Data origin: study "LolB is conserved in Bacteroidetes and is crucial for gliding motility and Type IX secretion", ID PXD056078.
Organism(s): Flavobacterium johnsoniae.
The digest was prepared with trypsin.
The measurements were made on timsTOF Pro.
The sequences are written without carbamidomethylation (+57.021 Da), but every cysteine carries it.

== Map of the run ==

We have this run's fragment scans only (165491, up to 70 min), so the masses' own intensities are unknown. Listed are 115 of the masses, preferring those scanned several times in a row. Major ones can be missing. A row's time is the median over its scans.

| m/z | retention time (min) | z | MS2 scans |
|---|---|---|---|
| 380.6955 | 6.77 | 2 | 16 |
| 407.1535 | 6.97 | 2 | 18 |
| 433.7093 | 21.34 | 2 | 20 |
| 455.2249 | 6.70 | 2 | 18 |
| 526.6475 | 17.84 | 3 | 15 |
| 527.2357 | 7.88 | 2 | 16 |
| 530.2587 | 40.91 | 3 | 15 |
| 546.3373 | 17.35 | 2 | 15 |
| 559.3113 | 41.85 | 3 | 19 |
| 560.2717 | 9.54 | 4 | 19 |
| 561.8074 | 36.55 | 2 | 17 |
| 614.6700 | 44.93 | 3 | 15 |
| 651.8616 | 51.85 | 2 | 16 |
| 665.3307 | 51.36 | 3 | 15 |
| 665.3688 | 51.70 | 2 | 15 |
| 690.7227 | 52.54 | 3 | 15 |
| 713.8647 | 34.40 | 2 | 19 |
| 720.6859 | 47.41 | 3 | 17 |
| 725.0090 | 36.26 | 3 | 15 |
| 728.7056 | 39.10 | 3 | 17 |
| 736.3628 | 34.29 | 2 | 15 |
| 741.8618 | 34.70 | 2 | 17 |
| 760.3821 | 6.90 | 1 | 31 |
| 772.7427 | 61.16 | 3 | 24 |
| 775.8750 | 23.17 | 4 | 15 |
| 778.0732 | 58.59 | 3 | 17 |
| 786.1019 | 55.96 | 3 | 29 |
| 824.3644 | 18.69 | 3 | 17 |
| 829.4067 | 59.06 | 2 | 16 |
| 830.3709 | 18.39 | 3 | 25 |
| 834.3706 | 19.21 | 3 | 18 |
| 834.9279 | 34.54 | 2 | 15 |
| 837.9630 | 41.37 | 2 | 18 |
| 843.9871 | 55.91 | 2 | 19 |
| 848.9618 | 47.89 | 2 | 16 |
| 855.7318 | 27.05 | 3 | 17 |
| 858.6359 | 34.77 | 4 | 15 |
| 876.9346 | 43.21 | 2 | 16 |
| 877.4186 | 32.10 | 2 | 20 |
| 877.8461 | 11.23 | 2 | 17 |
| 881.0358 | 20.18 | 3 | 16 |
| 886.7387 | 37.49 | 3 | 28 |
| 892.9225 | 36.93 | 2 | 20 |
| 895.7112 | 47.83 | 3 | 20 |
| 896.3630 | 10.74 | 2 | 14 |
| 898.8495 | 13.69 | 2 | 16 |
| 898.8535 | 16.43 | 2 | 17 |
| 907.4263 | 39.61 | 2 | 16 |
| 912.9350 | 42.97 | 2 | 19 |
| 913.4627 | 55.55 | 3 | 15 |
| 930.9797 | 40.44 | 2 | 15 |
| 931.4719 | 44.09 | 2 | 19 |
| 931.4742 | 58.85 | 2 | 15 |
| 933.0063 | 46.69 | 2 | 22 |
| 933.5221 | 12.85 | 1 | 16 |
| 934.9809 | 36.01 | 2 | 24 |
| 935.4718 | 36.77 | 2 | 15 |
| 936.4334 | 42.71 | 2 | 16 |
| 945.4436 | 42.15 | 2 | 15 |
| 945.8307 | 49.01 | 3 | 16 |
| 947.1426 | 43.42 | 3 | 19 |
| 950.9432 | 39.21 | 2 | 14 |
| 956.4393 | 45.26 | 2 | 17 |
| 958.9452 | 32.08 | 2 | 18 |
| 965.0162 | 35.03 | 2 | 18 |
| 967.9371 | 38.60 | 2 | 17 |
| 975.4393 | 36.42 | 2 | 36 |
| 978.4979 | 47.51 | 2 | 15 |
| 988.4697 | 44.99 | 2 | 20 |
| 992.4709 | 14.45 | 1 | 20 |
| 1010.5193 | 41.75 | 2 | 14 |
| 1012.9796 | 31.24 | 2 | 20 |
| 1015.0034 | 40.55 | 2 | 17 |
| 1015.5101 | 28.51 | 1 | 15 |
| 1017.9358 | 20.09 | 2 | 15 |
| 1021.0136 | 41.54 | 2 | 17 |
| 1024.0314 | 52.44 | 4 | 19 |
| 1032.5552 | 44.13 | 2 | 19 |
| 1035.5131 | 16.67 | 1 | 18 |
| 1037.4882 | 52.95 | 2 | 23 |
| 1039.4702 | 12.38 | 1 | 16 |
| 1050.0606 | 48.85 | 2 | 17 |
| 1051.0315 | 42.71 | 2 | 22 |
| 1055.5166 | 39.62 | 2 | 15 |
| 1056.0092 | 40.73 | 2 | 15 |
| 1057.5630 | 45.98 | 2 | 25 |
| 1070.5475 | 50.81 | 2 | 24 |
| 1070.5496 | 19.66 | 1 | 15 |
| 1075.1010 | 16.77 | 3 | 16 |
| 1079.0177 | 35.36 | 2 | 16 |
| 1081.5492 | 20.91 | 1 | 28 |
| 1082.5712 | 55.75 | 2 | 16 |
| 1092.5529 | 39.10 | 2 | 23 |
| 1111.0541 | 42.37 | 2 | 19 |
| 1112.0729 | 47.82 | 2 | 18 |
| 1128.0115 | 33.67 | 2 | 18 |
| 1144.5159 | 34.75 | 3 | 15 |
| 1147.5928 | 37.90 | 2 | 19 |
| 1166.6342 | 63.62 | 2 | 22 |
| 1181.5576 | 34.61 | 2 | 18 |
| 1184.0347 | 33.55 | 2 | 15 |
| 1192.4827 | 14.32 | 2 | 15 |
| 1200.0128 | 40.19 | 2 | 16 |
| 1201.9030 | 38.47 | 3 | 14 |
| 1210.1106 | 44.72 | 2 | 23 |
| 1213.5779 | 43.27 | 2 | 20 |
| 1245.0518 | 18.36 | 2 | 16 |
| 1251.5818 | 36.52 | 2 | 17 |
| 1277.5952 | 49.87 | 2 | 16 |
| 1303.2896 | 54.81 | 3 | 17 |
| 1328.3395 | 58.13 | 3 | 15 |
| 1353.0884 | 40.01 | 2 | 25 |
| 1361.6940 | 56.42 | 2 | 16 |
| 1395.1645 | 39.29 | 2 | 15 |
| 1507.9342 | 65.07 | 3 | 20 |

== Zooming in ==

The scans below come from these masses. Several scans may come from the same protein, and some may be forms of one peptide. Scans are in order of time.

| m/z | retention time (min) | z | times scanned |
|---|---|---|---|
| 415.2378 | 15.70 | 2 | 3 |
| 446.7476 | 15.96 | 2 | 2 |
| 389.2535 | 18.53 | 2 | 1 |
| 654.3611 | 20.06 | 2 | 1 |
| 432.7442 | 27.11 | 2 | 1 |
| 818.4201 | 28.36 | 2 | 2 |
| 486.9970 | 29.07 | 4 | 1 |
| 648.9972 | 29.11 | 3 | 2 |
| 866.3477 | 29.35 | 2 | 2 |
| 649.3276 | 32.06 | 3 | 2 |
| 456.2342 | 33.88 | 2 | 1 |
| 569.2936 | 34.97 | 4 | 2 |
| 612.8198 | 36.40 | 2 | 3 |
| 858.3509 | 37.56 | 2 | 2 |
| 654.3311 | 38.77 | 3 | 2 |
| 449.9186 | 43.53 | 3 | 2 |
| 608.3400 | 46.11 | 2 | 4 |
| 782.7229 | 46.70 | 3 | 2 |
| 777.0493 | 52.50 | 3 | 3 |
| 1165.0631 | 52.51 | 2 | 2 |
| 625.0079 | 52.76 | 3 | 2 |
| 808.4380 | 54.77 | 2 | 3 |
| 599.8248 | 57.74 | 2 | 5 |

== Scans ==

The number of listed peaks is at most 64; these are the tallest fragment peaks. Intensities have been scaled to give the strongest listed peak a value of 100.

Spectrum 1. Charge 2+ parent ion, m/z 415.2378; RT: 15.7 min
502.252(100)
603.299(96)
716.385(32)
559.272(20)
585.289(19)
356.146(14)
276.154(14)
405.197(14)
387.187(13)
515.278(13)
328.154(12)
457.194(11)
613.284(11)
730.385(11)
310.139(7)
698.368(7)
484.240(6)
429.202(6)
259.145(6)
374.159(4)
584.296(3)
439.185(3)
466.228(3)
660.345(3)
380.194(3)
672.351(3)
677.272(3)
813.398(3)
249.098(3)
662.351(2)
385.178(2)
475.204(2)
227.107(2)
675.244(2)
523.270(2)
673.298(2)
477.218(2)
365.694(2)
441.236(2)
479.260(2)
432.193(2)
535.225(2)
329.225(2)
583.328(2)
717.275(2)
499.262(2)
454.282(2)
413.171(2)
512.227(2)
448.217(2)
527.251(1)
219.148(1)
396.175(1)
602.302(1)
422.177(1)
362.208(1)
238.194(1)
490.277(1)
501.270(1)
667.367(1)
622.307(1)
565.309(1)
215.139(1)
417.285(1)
Labelled peaks: 276.154 -> y2 +EK | 405.197 -> y3 +E | 502.252 -> y4 +P | 603.299 -> y5 +T | 716.385 -> y6 +I | 387.187 -> y3-H2O | 484.240 -> y4-H2O | 585.289 -> y5-H2O | 698.368 -> y6-H2O | 215.139 -> internal IT | 356.146 -> internal PEE | 441.236 -> internal ITPE | 457.194 -> internal TPEE
Putative peptide: IITPEEK (confidence 99%)
Protein: ATP-dependent zinc metalloprotease FtsH (ftsH, A5FGN4)

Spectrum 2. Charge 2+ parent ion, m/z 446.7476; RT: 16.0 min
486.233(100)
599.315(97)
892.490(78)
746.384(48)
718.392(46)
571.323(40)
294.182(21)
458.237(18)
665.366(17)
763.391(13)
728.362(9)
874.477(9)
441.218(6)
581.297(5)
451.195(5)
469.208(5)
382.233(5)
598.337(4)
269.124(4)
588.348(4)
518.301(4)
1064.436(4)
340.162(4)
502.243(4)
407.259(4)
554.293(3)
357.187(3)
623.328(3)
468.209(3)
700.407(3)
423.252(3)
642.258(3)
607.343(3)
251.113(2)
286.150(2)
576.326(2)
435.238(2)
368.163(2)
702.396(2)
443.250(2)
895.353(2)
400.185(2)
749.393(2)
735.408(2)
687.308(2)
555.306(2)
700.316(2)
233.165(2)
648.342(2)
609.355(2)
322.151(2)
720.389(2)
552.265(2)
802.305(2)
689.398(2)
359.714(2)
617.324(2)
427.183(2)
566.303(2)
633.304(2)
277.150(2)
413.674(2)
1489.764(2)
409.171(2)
Labelled peaks: 294.182 -> y2 +FK | 407.259 -> y3 +I | 607.343 -> y5 +AE | 382.233 -> y6++ +R | 286.150 -> b2 +ER | 357.187 -> b3 +A | 486.233 -> b4 +E | 599.315 -> b5 +I | 746.384 -> b6 +F | 277.150 -> y2-NH3 | 518.301 -> y4-H2O | 269.124 -> b2-NH3 | 340.162 -> b3-NH3 | 469.208 -> b4-NH3 | 581.297 -> b5-H2O | 728.362 -> b6-H2O | 458.237 -> a4 | 571.323 -> a5 | 718.392 -> a6 | 892.490 -> prec
Putative peptide: ERAEIFK (confidence 99%)
Protein: ATP-dependent zinc metalloprotease FtsH (ftsH, A5FGN4)

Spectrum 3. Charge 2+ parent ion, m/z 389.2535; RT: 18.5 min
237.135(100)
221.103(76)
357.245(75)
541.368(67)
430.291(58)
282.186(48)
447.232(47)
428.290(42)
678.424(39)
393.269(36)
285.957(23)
Labelled peaks: 357.245 -> y3 +PIK | 428.290 -> y4 +A | 541.368 -> y5 +L | 678.424 -> y6 +H | 237.135 -> b2 +VH
Putative peptide: VHLAPIK (confidence 99%)
Protein: ATP-dependent zinc metalloprotease FtsH (ftsH, A5FGN4)

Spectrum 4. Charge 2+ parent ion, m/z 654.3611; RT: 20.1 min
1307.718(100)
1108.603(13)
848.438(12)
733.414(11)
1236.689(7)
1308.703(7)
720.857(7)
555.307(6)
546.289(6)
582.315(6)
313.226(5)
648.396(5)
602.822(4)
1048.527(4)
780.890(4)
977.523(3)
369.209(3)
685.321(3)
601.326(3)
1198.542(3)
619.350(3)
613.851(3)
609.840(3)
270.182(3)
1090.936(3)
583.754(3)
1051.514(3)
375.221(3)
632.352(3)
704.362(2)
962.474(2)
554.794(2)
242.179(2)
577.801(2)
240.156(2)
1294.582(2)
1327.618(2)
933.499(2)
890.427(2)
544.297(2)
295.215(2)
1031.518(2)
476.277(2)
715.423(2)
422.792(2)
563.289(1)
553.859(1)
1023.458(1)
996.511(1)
Labelled peaks: 375.221 -> y3 +DIK | 476.277 -> y4 +T | 733.414 -> y6 +EK | 848.438 -> y7 +D | 1108.603 -> y9 +LF | 554.794 -> y9++ | 1236.689 -> y10 +K | 313.226 -> b3 +AKL | 704.362 -> b6 +FDE | 933.499 -> b8 +KT | 1048.527 -> b9 +D | 546.289 -> y9-NH3++ | 609.840 -> y10-H2O++ | 295.215 -> b3-H2O | 1031.518 -> b9-NH3 | 1307.718 -> prec
Putative peptide: AKLFDEKTDIK (confidence 99%)
Protein: ATP-dependent zinc metalloprotease FtsH (ftsH, A5FGN4)

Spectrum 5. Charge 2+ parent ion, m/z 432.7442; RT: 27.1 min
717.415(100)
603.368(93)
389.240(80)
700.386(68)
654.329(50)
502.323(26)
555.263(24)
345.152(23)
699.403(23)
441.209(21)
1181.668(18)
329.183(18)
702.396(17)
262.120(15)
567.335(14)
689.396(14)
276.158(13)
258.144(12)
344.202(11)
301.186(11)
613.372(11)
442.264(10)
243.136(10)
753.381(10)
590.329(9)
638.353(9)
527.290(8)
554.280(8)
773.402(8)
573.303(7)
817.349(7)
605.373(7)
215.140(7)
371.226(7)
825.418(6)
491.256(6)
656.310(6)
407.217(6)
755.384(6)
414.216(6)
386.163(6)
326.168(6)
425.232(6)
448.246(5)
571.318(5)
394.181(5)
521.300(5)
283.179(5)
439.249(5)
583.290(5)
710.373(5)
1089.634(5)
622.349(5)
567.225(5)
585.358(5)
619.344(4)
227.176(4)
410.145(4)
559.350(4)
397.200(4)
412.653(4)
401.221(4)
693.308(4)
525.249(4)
Labelled peaks: 276.158 -> y2 +EK | 389.240 -> y3 +L | 502.323 -> y4 +L | 603.368 -> y5 +T | 717.415 -> y6 +N | 262.120 -> b2 +FN | 258.144 -> y2-H2O | 371.226 -> y3-H2O | 585.358 -> y5-H2O | 699.403 -> y6-H2O | 700.386 -> y6-NH3 | 345.152 -> b3-H2O | 571.318 -> b5-H2O | 215.140 -> internal TL | 227.176 -> internal LL | 243.136 -> internal LE | 329.183 -> internal NTL | 442.264 -> internal NTLL
Putative peptide: FNTLLEK (confidence 99%)
Protein: ATP-dependent zinc metalloprotease FtsH (ftsH, A5FGN4)

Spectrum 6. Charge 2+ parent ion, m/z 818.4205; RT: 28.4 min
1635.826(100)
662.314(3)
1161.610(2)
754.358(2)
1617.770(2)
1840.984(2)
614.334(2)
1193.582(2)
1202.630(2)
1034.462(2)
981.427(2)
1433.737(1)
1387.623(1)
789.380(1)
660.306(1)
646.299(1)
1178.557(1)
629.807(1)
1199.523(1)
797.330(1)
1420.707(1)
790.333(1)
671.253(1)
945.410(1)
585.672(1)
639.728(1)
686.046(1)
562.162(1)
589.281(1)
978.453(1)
Labelled peaks: 754.358 -> y17++ | 589.281 -> b7 | 646.299 -> b8 +G | 945.410 -> b12 | 660.306 -> b15++ +IFN
Putative peptide: KMSGGGAGGGGQIFNIGK (confidence 90%)
Protein: ATP-dependent zinc metalloprotease FtsH (ftsH, A5FGN4)

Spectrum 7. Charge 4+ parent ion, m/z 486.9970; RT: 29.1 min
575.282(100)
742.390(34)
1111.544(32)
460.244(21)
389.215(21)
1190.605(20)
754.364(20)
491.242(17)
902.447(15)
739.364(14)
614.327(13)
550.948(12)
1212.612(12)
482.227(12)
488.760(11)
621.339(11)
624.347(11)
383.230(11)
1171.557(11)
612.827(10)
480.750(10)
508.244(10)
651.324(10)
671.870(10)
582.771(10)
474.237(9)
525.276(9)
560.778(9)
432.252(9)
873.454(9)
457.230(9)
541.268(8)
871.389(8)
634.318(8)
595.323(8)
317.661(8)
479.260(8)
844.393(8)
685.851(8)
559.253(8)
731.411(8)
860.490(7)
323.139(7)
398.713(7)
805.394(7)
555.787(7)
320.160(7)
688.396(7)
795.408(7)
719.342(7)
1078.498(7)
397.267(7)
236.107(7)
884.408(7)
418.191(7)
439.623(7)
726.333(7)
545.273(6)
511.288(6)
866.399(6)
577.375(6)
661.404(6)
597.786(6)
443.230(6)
Labelled peaks: 389.215 -> y3 +VDR | 460.244 -> y4 +A | 575.282 -> y5 +D | 1078.498 -> y9 | 474.237 -> y12+++ +VDK | 525.276 -> b5 | 624.347 -> b6 +V | 739.364 -> b7 +D | 555.787 -> b10++ +KQD | 685.851 -> b12++ +FL | 443.230 -> y4-NH3 | 508.244 -> b5-NH3 | 511.288 -> internal PAVDK
Putative peptide: NNKPAVDKQDFLDAVDR (confidence 99%)
Protein: ATP-dependent zinc metalloprotease FtsH (ftsH, A5FGN4)

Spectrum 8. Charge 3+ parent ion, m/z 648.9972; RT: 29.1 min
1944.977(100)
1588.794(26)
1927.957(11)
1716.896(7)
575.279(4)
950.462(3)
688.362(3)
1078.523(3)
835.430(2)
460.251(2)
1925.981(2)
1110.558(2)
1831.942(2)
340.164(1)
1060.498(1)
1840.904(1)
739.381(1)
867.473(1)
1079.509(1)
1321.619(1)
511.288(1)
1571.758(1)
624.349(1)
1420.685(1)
The same neutral mass as scan 7, at another charge and at about the same time. The peaks in common include that scan's b6, b7, y4 and y5.
Labelled peaks: 460.251 -> y4 | 575.279 -> y5 +D | 688.362 -> y6 +L | 835.430 -> y7 +F | 950.462 -> y8 +D | 1078.523 -> y9 +Q | 1321.619 -> y11 +DK | 1420.685 -> y12 +V | 1588.794 -> y14 +PA | 1716.896 -> y15 +K | 624.349 -> b6 | 739.381 -> b7 +D | 867.473 -> b8 +K | 1110.558 -> b10 +QD | 1060.498 -> y9-H2O | 1571.758 -> y14-NH3 | 340.164 -> b3-NH3 | 1944.977 -> prec | 511.288 -> internal PAVDK
Putative peptide: NNKPAVDKQDFLDAVDR (confidence 99%)
Protein: ATP-dependent zinc metalloprotease FtsH (ftsH, A5FGN4)

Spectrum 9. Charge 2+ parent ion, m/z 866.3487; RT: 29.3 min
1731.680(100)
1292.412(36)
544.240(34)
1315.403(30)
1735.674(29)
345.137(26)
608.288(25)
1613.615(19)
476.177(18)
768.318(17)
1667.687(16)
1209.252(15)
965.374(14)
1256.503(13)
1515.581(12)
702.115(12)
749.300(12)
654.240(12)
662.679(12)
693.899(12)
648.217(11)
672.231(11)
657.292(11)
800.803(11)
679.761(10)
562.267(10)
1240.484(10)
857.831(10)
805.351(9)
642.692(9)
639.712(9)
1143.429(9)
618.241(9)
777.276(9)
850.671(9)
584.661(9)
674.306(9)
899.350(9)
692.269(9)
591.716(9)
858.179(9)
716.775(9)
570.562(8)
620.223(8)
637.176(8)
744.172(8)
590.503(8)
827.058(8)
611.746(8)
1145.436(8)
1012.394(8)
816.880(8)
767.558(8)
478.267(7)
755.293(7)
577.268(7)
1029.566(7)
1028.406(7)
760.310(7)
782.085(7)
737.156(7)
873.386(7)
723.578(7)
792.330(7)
Labelled peaks: 608.288 -> y6 | 768.318 -> y7 +C | 899.350 -> y8 +M | 1028.406 -> y9 +E | 1143.429 -> y10 +D | 1256.503 -> y11 +L | 1515.581 -> y13 +QM | 345.137 -> b3 +TDQ | 476.177 -> b4 +M | 749.300 -> y13-H2O++ | 1613.615 -> y14-NH3 | 857.831 -> prec-NH3++ | 1731.680 -> prec
Putative peptide: TDQMLDEMCATM(ox)GGR (confidence 98%)
Protein: ATP-dependent zinc metalloprotease FtsH (ftsH, A5FGN4)

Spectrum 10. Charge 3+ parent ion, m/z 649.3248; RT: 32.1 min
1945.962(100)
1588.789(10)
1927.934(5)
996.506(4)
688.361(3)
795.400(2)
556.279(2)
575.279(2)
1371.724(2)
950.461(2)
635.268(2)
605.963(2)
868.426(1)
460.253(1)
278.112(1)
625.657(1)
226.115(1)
Labelled peaks: 460.253 -> y4 | 575.279 -> y5 +D | 688.361 -> y6 +L | 950.461 -> y8 +DF | 1588.789 -> y14 | 996.506 -> b9 | 556.279 -> b10++ +D | 1945.962 -> prec
Putative peptide: NN(deam)KPAVDKQDFLDAVDR (confidence 30%) / N(deam)NKPAVDKQDFLDAVDR (confidence 30%) / NNKPAVDKQ(deam)DFLDAVDR (confidence 25%)
The fragments leave the site open.
Protein: ATP-dependent zinc metalloprotease FtsH (ftsH, A5FGN4)

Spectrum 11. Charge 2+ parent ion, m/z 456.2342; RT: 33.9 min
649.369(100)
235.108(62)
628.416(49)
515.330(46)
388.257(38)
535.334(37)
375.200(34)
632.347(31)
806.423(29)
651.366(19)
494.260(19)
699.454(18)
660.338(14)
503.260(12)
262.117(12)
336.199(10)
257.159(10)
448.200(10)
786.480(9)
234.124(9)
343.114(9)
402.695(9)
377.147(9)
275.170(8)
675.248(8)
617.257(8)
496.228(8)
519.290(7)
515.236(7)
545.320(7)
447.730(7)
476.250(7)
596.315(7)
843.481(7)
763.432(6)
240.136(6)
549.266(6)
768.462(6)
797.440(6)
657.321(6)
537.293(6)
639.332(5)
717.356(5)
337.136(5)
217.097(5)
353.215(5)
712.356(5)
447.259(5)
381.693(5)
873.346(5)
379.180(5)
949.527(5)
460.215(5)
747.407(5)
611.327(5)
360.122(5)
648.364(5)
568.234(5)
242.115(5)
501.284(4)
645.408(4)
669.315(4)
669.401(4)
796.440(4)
Labelled peaks: 275.170 -> y2 +QK | 388.257 -> y3 +L | 649.369 -> y5 +NF | 796.440 -> y6 +F | 377.147 -> b3 +DFN | 632.347 -> y5-NH3 | 360.122 -> b3-NH3 | 235.108 -> a2 | 503.260 -> internal NFLQ
Putative peptide: DFNFLQK (confidence 50%) / DFNFIQK (confidence 50%)
The I/L forms fit the peaks equally well.
Protein: ATP-dependent zinc metalloprotease FtsH (ftsH, A5FGN4)

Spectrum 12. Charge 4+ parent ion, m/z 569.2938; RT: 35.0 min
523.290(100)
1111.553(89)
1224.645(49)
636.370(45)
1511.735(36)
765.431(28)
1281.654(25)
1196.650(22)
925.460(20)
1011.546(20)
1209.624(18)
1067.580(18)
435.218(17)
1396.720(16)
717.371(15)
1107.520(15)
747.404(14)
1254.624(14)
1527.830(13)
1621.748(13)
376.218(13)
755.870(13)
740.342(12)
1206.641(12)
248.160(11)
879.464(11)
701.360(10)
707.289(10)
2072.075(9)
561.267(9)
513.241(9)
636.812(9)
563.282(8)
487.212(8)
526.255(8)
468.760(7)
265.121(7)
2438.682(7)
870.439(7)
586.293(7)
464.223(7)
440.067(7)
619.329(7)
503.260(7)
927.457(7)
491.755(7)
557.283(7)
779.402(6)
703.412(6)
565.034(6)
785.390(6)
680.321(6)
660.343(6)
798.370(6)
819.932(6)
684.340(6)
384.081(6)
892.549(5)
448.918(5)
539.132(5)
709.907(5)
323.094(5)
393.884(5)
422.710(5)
Labelled peaks: 248.160 -> y2 +TK | 376.218 -> y3 +Q | 523.290 -> y4 +F | 636.370 -> y5 +I | 879.464 -> y7 +DQ | 435.218 -> b8++ | 491.755 -> b9++ +L | 1111.553 -> b10 +E | 1224.645 -> b11 +I | 1281.654 -> b12 +G | 755.870 -> b14++ +ND | 747.404 -> y6-NH3 | 2072.075 -> y18-NH3 | 1206.641 -> b11-H2O | 1621.748 -> b15-NH3 | 1196.650 -> a11 | 565.034 -> prec-NH3++++
Putative peptide: ANKGPHYTLEIGNDQIFQTK (confidence 99%)
Protein: ATP-dependent zinc metalloprotease FtsH (ftsH, A5FGN4)

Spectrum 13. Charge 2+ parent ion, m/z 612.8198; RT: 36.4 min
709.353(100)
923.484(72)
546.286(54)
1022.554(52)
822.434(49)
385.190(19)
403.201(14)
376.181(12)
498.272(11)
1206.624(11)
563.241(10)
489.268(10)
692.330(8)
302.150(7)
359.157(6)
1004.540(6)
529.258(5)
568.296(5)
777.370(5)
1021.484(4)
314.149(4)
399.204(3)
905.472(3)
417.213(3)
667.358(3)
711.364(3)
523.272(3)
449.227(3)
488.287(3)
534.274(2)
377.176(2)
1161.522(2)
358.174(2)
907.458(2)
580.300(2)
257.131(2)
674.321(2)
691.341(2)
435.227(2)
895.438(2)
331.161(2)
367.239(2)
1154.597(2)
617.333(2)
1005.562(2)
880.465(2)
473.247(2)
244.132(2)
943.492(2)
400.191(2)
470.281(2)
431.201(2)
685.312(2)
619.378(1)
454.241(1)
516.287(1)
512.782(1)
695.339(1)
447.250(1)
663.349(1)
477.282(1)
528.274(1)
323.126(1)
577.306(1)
Labelled peaks: 376.181 -> y3 +NDK | 489.268 -> y4 +L | 546.286 -> y5 +G | 709.353 -> y6 +Y | 822.434 -> y7 +I | 923.484 -> y8 +T | 1022.554 -> y9 +V | 577.306 -> y10++ +M | 302.150 -> b3 +AMV | 403.201 -> b4 +T | 516.287 -> b5 +I | 244.132 -> y2-H2O | 358.174 -> y3-H2O | 359.157 -> y3-NH3 | 528.274 -> y5-H2O | 529.258 -> y5-NH3 | 691.341 -> y6-H2O | 692.330 -> y6-NH3 | 905.472 -> y8-H2O | 1004.540 -> y9-H2O | 568.296 -> y10-H2O++ | 385.190 -> b4-H2O | 498.272 -> b5-H2O | 488.287 -> a5 | 435.227 -> internal TIYG
Putative peptide: AMVTIYGLNDK (confidence 99%)
Protein: ATP-dependent zinc metalloprotease FtsH (ftsH, A5FGN4)

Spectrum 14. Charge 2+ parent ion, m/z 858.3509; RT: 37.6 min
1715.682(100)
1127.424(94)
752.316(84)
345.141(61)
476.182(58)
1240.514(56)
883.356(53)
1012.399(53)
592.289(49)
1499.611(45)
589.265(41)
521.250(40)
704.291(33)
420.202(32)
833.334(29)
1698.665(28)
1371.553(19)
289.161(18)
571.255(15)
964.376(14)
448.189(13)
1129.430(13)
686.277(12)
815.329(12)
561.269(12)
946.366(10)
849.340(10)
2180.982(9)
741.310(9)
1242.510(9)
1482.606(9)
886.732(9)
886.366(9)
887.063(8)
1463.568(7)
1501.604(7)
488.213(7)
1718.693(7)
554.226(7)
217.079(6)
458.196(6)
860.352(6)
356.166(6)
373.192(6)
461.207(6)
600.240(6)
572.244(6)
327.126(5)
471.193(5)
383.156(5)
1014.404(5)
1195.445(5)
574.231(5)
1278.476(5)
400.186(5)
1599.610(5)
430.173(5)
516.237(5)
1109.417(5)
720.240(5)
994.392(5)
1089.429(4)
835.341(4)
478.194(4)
Relative to scan 9, the neutral mass is about 16.00 Da lighter. Recurring here: that scan's b3 and b4. Moved by the same mass: that scan's y6 to 592.289, y7 to 752.316, y8 to 883.356, y9 to 1012.399, y10 to 1127.424.
Labelled peaks: 289.161 -> y3 +GGR | 420.202 -> y4 +M | 521.250 -> y5 +T | 592.289 -> y6 +A | 752.316 -> y7 +C | 883.356 -> y8 +M | 1012.399 -> y9 +E | 1127.424 -> y10 +D | 1240.514 -> y11 +L | 1371.553 -> y12 +M | 686.277 -> y12++ | 1499.611 -> y13 +Q | 217.079 -> b2 +TD | 345.141 -> b3 +Q | 476.182 -> b4 +M | 589.265 -> b5 +L | 704.291 -> b6 +D | 833.334 -> b7 +E | 964.376 -> b8 +M | 1195.445 -> b10 +CA | 994.392 -> y9-H2O | 1109.417 -> y10-H2O | 741.310 -> y13-H2O++ | 327.126 -> b3-H2O | 571.255 -> b5-H2O | 572.244 -> b5-NH3 | 815.329 -> b7-H2O | 946.366 -> b8-H2O | 1278.476 -> b11-H2O | 448.189 -> a4 | 561.269 -> a5 | 849.340 -> prec-H2O++ | 1715.682 -> prec | 373.192 -> internal QML
Putative peptide: TDQMLDEMCATMGGR (confidence 99%)
Protein: ATP-dependent zinc metalloprotease FtsH (ftsH, A5FGN4)

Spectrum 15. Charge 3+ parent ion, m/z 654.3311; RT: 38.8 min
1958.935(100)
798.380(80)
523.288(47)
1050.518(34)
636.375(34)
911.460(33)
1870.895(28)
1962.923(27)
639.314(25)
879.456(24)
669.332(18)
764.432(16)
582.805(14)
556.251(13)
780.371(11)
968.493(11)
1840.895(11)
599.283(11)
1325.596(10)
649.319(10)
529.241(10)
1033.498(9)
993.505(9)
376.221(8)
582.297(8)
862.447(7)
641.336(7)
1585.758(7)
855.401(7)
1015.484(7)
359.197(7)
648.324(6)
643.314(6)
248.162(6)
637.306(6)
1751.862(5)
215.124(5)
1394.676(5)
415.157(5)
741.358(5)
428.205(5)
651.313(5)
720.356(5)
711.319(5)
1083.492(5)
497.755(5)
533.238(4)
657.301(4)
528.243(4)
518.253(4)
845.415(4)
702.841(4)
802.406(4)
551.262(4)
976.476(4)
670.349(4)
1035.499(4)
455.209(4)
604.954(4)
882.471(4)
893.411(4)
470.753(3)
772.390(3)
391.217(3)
Against scan 12, this peptide measures about 313.17 Da lighter. Recurring here: scan 12's y2, y3, y4, y5 and y7. Moved by the same mass, divided by the ion's charge: scan 12's b10 to 798.380 (b7 here), b11 to 911.460 (b8 here), b12 to 968.493 (b9 here), b14++ to 599.283 (b11++ here).
Labelled peaks: 248.162 -> y2 +TK | 376.221 -> y3 +Q | 523.288 -> y4 +F | 636.375 -> y5 +I | 764.432 -> y6 +Q | 879.456 -> y7 +D | 993.505 -> y8 +N | 1050.518 -> y9 +G | 582.297 -> y10++ +I | 455.209 -> b4 | 556.251 -> b5 +T | 669.332 -> b6 +L | 798.380 -> b7 +E | 911.460 -> b8 +I | 968.493 -> b9 +G | 599.283 -> b11++ +ND | 1325.596 -> b12 +Q | 1585.758 -> b14 +IF | 359.197 -> y3-NH3 | 862.447 -> y7-NH3 | 976.476 -> y8-NH3 | 1033.498 -> y9-NH3 | 651.313 -> b6-H2O | 780.371 -> b7-H2O | 648.324 -> prec-H2O+++ | 415.157 -> internal GNDQ | 741.358 -> internal PHYTLE
Putative peptide: GPHYTLEIGNDQIFQTK (confidence 99%)
Protein: ATP-dependent zinc metalloprotease FtsH (ftsH, A5FGN4)

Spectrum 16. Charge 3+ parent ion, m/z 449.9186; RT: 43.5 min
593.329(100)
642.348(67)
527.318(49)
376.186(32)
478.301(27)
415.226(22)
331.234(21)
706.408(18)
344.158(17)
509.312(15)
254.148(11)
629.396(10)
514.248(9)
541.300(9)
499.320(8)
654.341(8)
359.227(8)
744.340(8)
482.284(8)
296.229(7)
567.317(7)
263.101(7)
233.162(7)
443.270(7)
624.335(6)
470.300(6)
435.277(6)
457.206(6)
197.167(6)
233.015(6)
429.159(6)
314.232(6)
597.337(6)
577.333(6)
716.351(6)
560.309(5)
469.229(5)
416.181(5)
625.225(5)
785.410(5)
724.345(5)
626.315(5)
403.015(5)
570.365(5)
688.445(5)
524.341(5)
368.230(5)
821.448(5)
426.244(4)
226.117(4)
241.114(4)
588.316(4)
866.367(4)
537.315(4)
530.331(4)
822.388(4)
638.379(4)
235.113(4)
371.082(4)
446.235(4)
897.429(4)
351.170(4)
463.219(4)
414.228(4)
Labelled peaks: 331.234 -> y3 +LAK | 478.301 -> y4 +F | 593.329 -> y5 +D | 706.408 -> y6 +L | 821.448 -> y7 +D | 414.228 -> b4 | 527.318 -> b5 +L | 642.348 -> b6 +D | 509.312 -> b5-H2O | 624.335 -> b6-H2O | 499.320 -> a5 | 263.101 -> internal DF | 376.186 -> internal LDF
Putative peptide: KVEGLDLDFLAK (confidence 90%)
Protein: ATP-dependent zinc metalloprotease FtsH (ftsH, A5FGN4)

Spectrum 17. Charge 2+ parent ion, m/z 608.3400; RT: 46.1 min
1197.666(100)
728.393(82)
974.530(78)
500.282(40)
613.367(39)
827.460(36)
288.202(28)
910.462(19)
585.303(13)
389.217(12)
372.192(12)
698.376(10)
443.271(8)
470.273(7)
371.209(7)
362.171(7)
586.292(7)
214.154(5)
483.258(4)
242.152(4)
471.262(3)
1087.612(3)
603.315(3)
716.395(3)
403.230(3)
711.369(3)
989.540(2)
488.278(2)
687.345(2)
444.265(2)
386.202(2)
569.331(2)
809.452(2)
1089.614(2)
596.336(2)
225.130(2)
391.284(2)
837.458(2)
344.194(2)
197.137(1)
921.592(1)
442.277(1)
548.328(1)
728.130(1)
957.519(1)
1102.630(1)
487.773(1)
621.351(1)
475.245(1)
Labelled peaks: 288.202 -> y2 +IR | 403.230 -> y3 +D | 500.282 -> y4 +P | 613.367 -> y5 +L | 728.393 -> y6 +D | 827.460 -> y7 +V | 974.530 -> y8 +F | 487.773 -> y8++ | 1087.612 -> y9 +I | 242.152 -> b2 +QI | 389.217 -> b3 +F | 603.315 -> b5 +VD | 716.395 -> b6 +L | 386.202 -> y3-NH3 | 483.258 -> y4-NH3 | 596.336 -> y5-NH3 | 711.369 -> y6-NH3 | 809.452 -> y7-H2O | 371.209 -> b3-H2O | 372.192 -> b3-NH3 | 470.273 -> b4-H2O | 471.262 -> b4-NH3 | 585.303 -> b5-H2O | 586.292 -> b5-NH3 | 910.462 -> b8-H2O | 214.154 -> a2 | 362.171 -> internal FVD
Putative peptide: QIFVDLPDIR (confidence 99%)
Protein: ATP-dependent zinc metalloprotease FtsH (ftsH, A5FGN4)

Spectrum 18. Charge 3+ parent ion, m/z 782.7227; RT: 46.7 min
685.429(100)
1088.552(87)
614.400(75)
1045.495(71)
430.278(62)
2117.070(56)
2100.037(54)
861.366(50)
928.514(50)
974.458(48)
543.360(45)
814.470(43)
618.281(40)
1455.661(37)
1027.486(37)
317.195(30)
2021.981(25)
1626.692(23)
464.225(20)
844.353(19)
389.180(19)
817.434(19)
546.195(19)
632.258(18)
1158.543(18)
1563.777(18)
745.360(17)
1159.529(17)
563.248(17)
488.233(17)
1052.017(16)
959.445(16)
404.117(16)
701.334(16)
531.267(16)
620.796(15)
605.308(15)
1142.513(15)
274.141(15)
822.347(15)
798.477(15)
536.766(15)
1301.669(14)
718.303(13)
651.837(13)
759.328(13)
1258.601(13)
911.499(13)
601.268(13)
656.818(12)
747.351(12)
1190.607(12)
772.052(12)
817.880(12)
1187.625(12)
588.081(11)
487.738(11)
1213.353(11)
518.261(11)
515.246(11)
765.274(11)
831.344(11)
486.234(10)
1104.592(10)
Labelled peaks: 317.195 -> y3 +AAR | 430.278 -> y4 +I | 543.360 -> y5 +L | 614.400 -> y6 +A | 685.429 -> y7 +A | 814.470 -> y8 +E | 928.514 -> y9 +N | 1088.552 -> y10 +C | 1187.625 -> y11 +V | 1301.669 -> y12 +N | 2117.070 -> y21 | 618.281 -> b6 | 861.366 -> b9 +GAD | 974.458 -> b10 +I | 1045.495 -> b11 +A | 1159.529 -> b12 +N | 1258.601 -> b13 +V | 911.499 -> y9-NH3 | 2100.037 -> y21-NH3 | 601.268 -> b6-NH3 | 844.353 -> b9-NH3 | 1027.486 -> b11-H2O | 1142.513 -> b12-NH3 | 389.180 -> internal PGFS
Putative peptide: QTPGFSGADIANVCNEAALIAAR (confidence 99%)
Protein: ATP-dependent zinc metalloprotease FtsH (ftsH, A5FGN4)

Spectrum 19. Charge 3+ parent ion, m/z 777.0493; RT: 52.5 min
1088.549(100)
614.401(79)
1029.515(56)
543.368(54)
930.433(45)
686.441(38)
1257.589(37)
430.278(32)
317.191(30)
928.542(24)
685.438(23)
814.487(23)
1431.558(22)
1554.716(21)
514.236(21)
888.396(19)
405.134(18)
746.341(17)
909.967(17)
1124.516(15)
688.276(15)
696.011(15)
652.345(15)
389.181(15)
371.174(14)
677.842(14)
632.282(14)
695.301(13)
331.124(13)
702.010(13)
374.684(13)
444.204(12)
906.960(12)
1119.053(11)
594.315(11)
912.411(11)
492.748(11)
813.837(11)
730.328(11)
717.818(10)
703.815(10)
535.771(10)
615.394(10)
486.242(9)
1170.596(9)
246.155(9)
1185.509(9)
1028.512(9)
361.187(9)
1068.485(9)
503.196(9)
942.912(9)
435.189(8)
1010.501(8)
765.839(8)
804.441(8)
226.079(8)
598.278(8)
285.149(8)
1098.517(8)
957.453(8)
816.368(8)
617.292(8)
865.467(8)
Against scan 18, this peptide measures about 17.02 Da lighter. The peaks in common include that scan's y3, y4, y5, y6, y7, y8 and y10.
Labelled peaks: 246.155 -> y2 +AR | 317.191 -> y3 +A | 430.278 -> y4 +I | 543.368 -> y5 +L | 614.401 -> y6 +A | 685.438 -> y7 +A | 814.487 -> y8 +E | 1088.549 -> y10 +CN | 594.315 -> y11++ +V | 1010.501 -> y20++ | 514.236 -> b5 | 535.771 -> y10-H2O++ | 1170.596 -> y11-NH3 | 677.842 -> y13-H2O++ | 1124.516 -> b12-H2O | 331.124 -> internal SGAD | 389.181 -> internal PGFS | 503.196 -> internal VCNE
Putative peptide: (pyro)-QTPGFSGADIANVCNEAALIAAR (confidence 99%)
Protein: ATP-dependent zinc metalloprotease FtsH (ftsH, A5FGN4)

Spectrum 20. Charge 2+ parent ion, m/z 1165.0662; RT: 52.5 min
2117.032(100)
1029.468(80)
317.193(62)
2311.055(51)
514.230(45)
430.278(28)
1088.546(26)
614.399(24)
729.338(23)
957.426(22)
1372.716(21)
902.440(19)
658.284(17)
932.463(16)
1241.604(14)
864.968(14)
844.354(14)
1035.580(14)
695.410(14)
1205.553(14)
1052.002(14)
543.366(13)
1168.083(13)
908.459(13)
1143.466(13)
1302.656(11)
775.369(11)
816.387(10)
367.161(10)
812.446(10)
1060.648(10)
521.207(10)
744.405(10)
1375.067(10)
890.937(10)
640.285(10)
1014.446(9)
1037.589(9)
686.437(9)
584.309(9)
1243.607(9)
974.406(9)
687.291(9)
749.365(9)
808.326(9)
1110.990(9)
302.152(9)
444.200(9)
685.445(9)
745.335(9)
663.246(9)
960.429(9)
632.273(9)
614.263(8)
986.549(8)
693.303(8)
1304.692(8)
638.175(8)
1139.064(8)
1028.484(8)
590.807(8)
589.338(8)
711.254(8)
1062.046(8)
Same neutral mass as scan 19, in a different charge state and at about the same time. Recurring here: scan 19's b5, y3, y4, y5, y6, y7 and y10.
Labelled peaks: 317.193 -> y3 +AAR | 430.278 -> y4 +I | 543.366 -> y5 +L | 614.399 -> y6 +A | 685.445 -> y7 +A | 1088.546 -> y10 +CNE | 1372.716 -> y13 +ANV | 908.459 -> y18++ | 2117.032 -> y21 +PGF | 367.161 -> b4 | 514.230 -> b5 +F | 658.284 -> b7 +SG | 844.354 -> b9 +AD | 957.426 -> b10 +I | 1028.484 -> b11 +A | 1241.604 -> b13 +NV | 640.285 -> b7-H2O | 302.152 -> internal PGF
Putative peptide: (pyro)-QTPGFSGADIANVCNEAALIAAR (confidence 99%)
Protein: ATP-dependent zinc metalloprotease FtsH (ftsH, A5FGN4)

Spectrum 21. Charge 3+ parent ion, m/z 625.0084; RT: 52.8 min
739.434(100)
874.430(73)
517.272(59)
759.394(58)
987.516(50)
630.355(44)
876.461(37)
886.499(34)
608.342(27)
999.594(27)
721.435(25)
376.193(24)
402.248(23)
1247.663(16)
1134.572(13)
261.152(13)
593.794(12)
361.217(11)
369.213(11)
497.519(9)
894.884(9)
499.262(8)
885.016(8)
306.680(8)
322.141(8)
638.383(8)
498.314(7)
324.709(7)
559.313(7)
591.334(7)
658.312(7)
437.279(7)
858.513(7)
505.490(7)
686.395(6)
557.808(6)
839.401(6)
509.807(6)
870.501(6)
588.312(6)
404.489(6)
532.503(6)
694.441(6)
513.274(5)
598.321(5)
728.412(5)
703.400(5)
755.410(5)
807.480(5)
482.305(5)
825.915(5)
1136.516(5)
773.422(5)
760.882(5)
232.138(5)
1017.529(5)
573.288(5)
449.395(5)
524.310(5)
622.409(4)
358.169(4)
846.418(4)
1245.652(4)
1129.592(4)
Labelled peaks: 232.138 -> y2 +GR | 402.248 -> y4 +AV | 517.272 -> y5 +D | 630.355 -> y6 +I | 759.394 -> y7 +E | 874.430 -> y8 +D | 987.516 -> y9 +I | 1134.572 -> y10 +F | 1247.663 -> y11 +I | 513.274 -> b5 | 739.434 -> b7 +II | 886.499 -> b8 +F | 999.594 -> b9 +I | 557.808 -> b10++ +D | 499.262 -> y5-H2O | 306.680 -> y6-H2O++ | 608.342 -> b6-H2O | 721.435 -> b7-H2O | 361.217 -> b7-H2O++ | 858.513 -> a8 | 369.213 -> internal SPAI
Putative peptide: EKSPAIIFIDEIDAVGR (confidence 99%)
Protein: ATP-dependent zinc metalloprotease FtsH (ftsH, A5FGN4)

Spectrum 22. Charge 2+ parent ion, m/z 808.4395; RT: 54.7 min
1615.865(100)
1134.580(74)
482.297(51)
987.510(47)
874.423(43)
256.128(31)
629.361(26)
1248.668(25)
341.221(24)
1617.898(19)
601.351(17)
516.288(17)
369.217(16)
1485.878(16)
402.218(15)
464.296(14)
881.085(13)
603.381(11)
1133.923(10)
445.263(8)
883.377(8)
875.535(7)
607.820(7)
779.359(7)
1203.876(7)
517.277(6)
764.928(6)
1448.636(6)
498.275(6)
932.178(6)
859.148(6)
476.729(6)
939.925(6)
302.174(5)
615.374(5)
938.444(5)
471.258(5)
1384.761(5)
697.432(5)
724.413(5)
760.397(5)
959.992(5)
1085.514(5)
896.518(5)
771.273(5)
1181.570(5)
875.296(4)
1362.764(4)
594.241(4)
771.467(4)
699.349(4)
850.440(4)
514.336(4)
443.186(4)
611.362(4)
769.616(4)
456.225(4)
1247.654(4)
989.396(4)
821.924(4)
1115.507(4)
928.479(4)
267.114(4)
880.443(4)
Relative to scan 21, this peptide measures about 257.14 Da lighter. Shared peaks include scan 21's y5, y8, y9, y10 and y11. Moved by the same mass: that scan's b5 to 256.128 (b3 here), b7 to 482.297 (b5 here), b8 to 629.361 (b6 here).
Labelled peaks: 517.277 -> y5 | 874.423 -> y8 +DEI | 987.510 -> y9 +I | 1134.580 -> y10 +F | 1247.654 -> y11 +I | 764.928 -> y14++ +PAI | 256.128 -> b3 +SPA | 369.217 -> b4 +I | 482.297 -> b5 +I | 629.361 -> b6 +F | 1384.761 -> b13 | 464.296 -> b5-H2O | 611.362 -> b6-H2O | 341.221 -> a4 | 1615.865 -> prec
Putative peptide: SPAIIFIDEIDAVGR (confidence 99%)
Protein: ATP-dependent zinc metalloprotease FtsH (ftsH, A5FGN4)

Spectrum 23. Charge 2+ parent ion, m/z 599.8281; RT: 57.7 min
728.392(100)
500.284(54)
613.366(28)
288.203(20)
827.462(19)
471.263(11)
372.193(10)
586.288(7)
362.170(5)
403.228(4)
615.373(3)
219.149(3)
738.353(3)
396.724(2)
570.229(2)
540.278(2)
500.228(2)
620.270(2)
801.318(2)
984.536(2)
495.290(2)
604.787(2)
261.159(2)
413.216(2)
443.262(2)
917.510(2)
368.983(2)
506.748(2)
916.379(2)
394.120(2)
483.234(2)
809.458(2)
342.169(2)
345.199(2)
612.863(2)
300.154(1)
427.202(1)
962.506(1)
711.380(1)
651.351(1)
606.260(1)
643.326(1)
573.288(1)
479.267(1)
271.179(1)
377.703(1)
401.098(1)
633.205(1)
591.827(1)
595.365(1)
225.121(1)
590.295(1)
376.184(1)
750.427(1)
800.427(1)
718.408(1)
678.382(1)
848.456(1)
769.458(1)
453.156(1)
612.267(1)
Relative to scan 17, the neutral mass is about 17.02 Da lighter. Recurring here: scan 17's y2, y3, y4, y5, y6 and y7. Moved by the same mass: that scan's b2 to 225.121, b3 to 372.193, b5 to 586.288.
Labelled peaks: 288.203 -> y2 +IR | 403.228 -> y3 +D | 500.284 -> y4 +P | 613.366 -> y5 +L | 728.392 -> y6 +D | 827.462 -> y7 +V | 225.121 -> b2 +(pyro)-QI | 372.193 -> b3 +F | 471.263 -> b4 +V | 586.288 -> b5 +D | 271.179 -> y2-NH3 | 595.365 -> y5-H2O | 809.458 -> y7-H2O | 443.262 -> a4 | 261.159 -> internal IF | 362.170 -> internal FVD
Putative peptide: (pyro)-QIFVDLPDIR (confidence 99%)
Protein: ATP-dependent zinc metalloprotease FtsH (ftsH, A5FGN4)

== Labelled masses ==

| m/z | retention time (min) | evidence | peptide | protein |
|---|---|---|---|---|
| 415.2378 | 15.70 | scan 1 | IITPEEK | ftsH |
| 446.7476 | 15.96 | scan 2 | ERAEIFK | ftsH |
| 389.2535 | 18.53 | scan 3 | VHLAPIK | ftsH |
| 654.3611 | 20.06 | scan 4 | AKLFDEKTDIK | ftsH |
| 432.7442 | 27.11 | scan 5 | FNTLLEK | ftsH |
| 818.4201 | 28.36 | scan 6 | KMSGGGAGGGGQIFNIGK | ftsH |
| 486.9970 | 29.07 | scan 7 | NNKPAVDKQDFLDAVDR | ftsH |
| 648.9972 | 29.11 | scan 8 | NNKPAVDKQDFLDAVDR | ftsH |
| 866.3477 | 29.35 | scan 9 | TDQMLDEMCATM(ox)GGR | ftsH |
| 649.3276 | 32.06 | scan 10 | NN(deam)KPAVDKQDFLDAVDR (site uncertain) | ftsH |
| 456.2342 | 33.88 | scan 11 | DFNFLQK (I or L uncertain) | ftsH |
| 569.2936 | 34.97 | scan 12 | ANKGPHYTLEIGNDQIFQTK | ftsH |
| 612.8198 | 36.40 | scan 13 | AMVTIYGLNDK | ftsH |
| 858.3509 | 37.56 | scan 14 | TDQMLDEMCATMGGR | ftsH |
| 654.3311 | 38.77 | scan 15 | GPHYTLEIGNDQIFQTK | ftsH |
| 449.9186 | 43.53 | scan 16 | KVEGLDLDFLAK | ftsH |
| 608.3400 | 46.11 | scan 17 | QIFVDLPDIR | ftsH |
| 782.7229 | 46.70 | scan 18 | QTPGFSGADIANVCNEAALIAAR | ftsH |
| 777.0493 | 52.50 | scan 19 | (pyro)-QTPGFSGADIANVCNEAALIAAR | ftsH |
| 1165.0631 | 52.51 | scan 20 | (pyro)-QTPGFSGADIANVCNEAALIAAR | ftsH |
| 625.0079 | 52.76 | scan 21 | EKSPAIIFIDEIDAVGR | ftsH |
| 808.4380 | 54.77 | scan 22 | SPAIIFIDEIDAVGR | ftsH |
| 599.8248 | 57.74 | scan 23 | (pyro)-QIFVDLPDIR | ftsH |

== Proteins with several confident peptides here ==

- Scans 1, 2, 3, 4, 5, 6, 7, 8, 9, 10, 11, 12, 13, 14, 15, 16, 17, 18, 19, 20, 21, 22 and 23: 17 peptides of ATP-dependent zinc metalloprotease FtsH (ftsH, A5FGN4). These scans cover residues 50-56, 95-114, 126-132, 158-175, 178-188, 282-298, 357-432, 443-449, 499-513 and 540-550 of its 641 residues.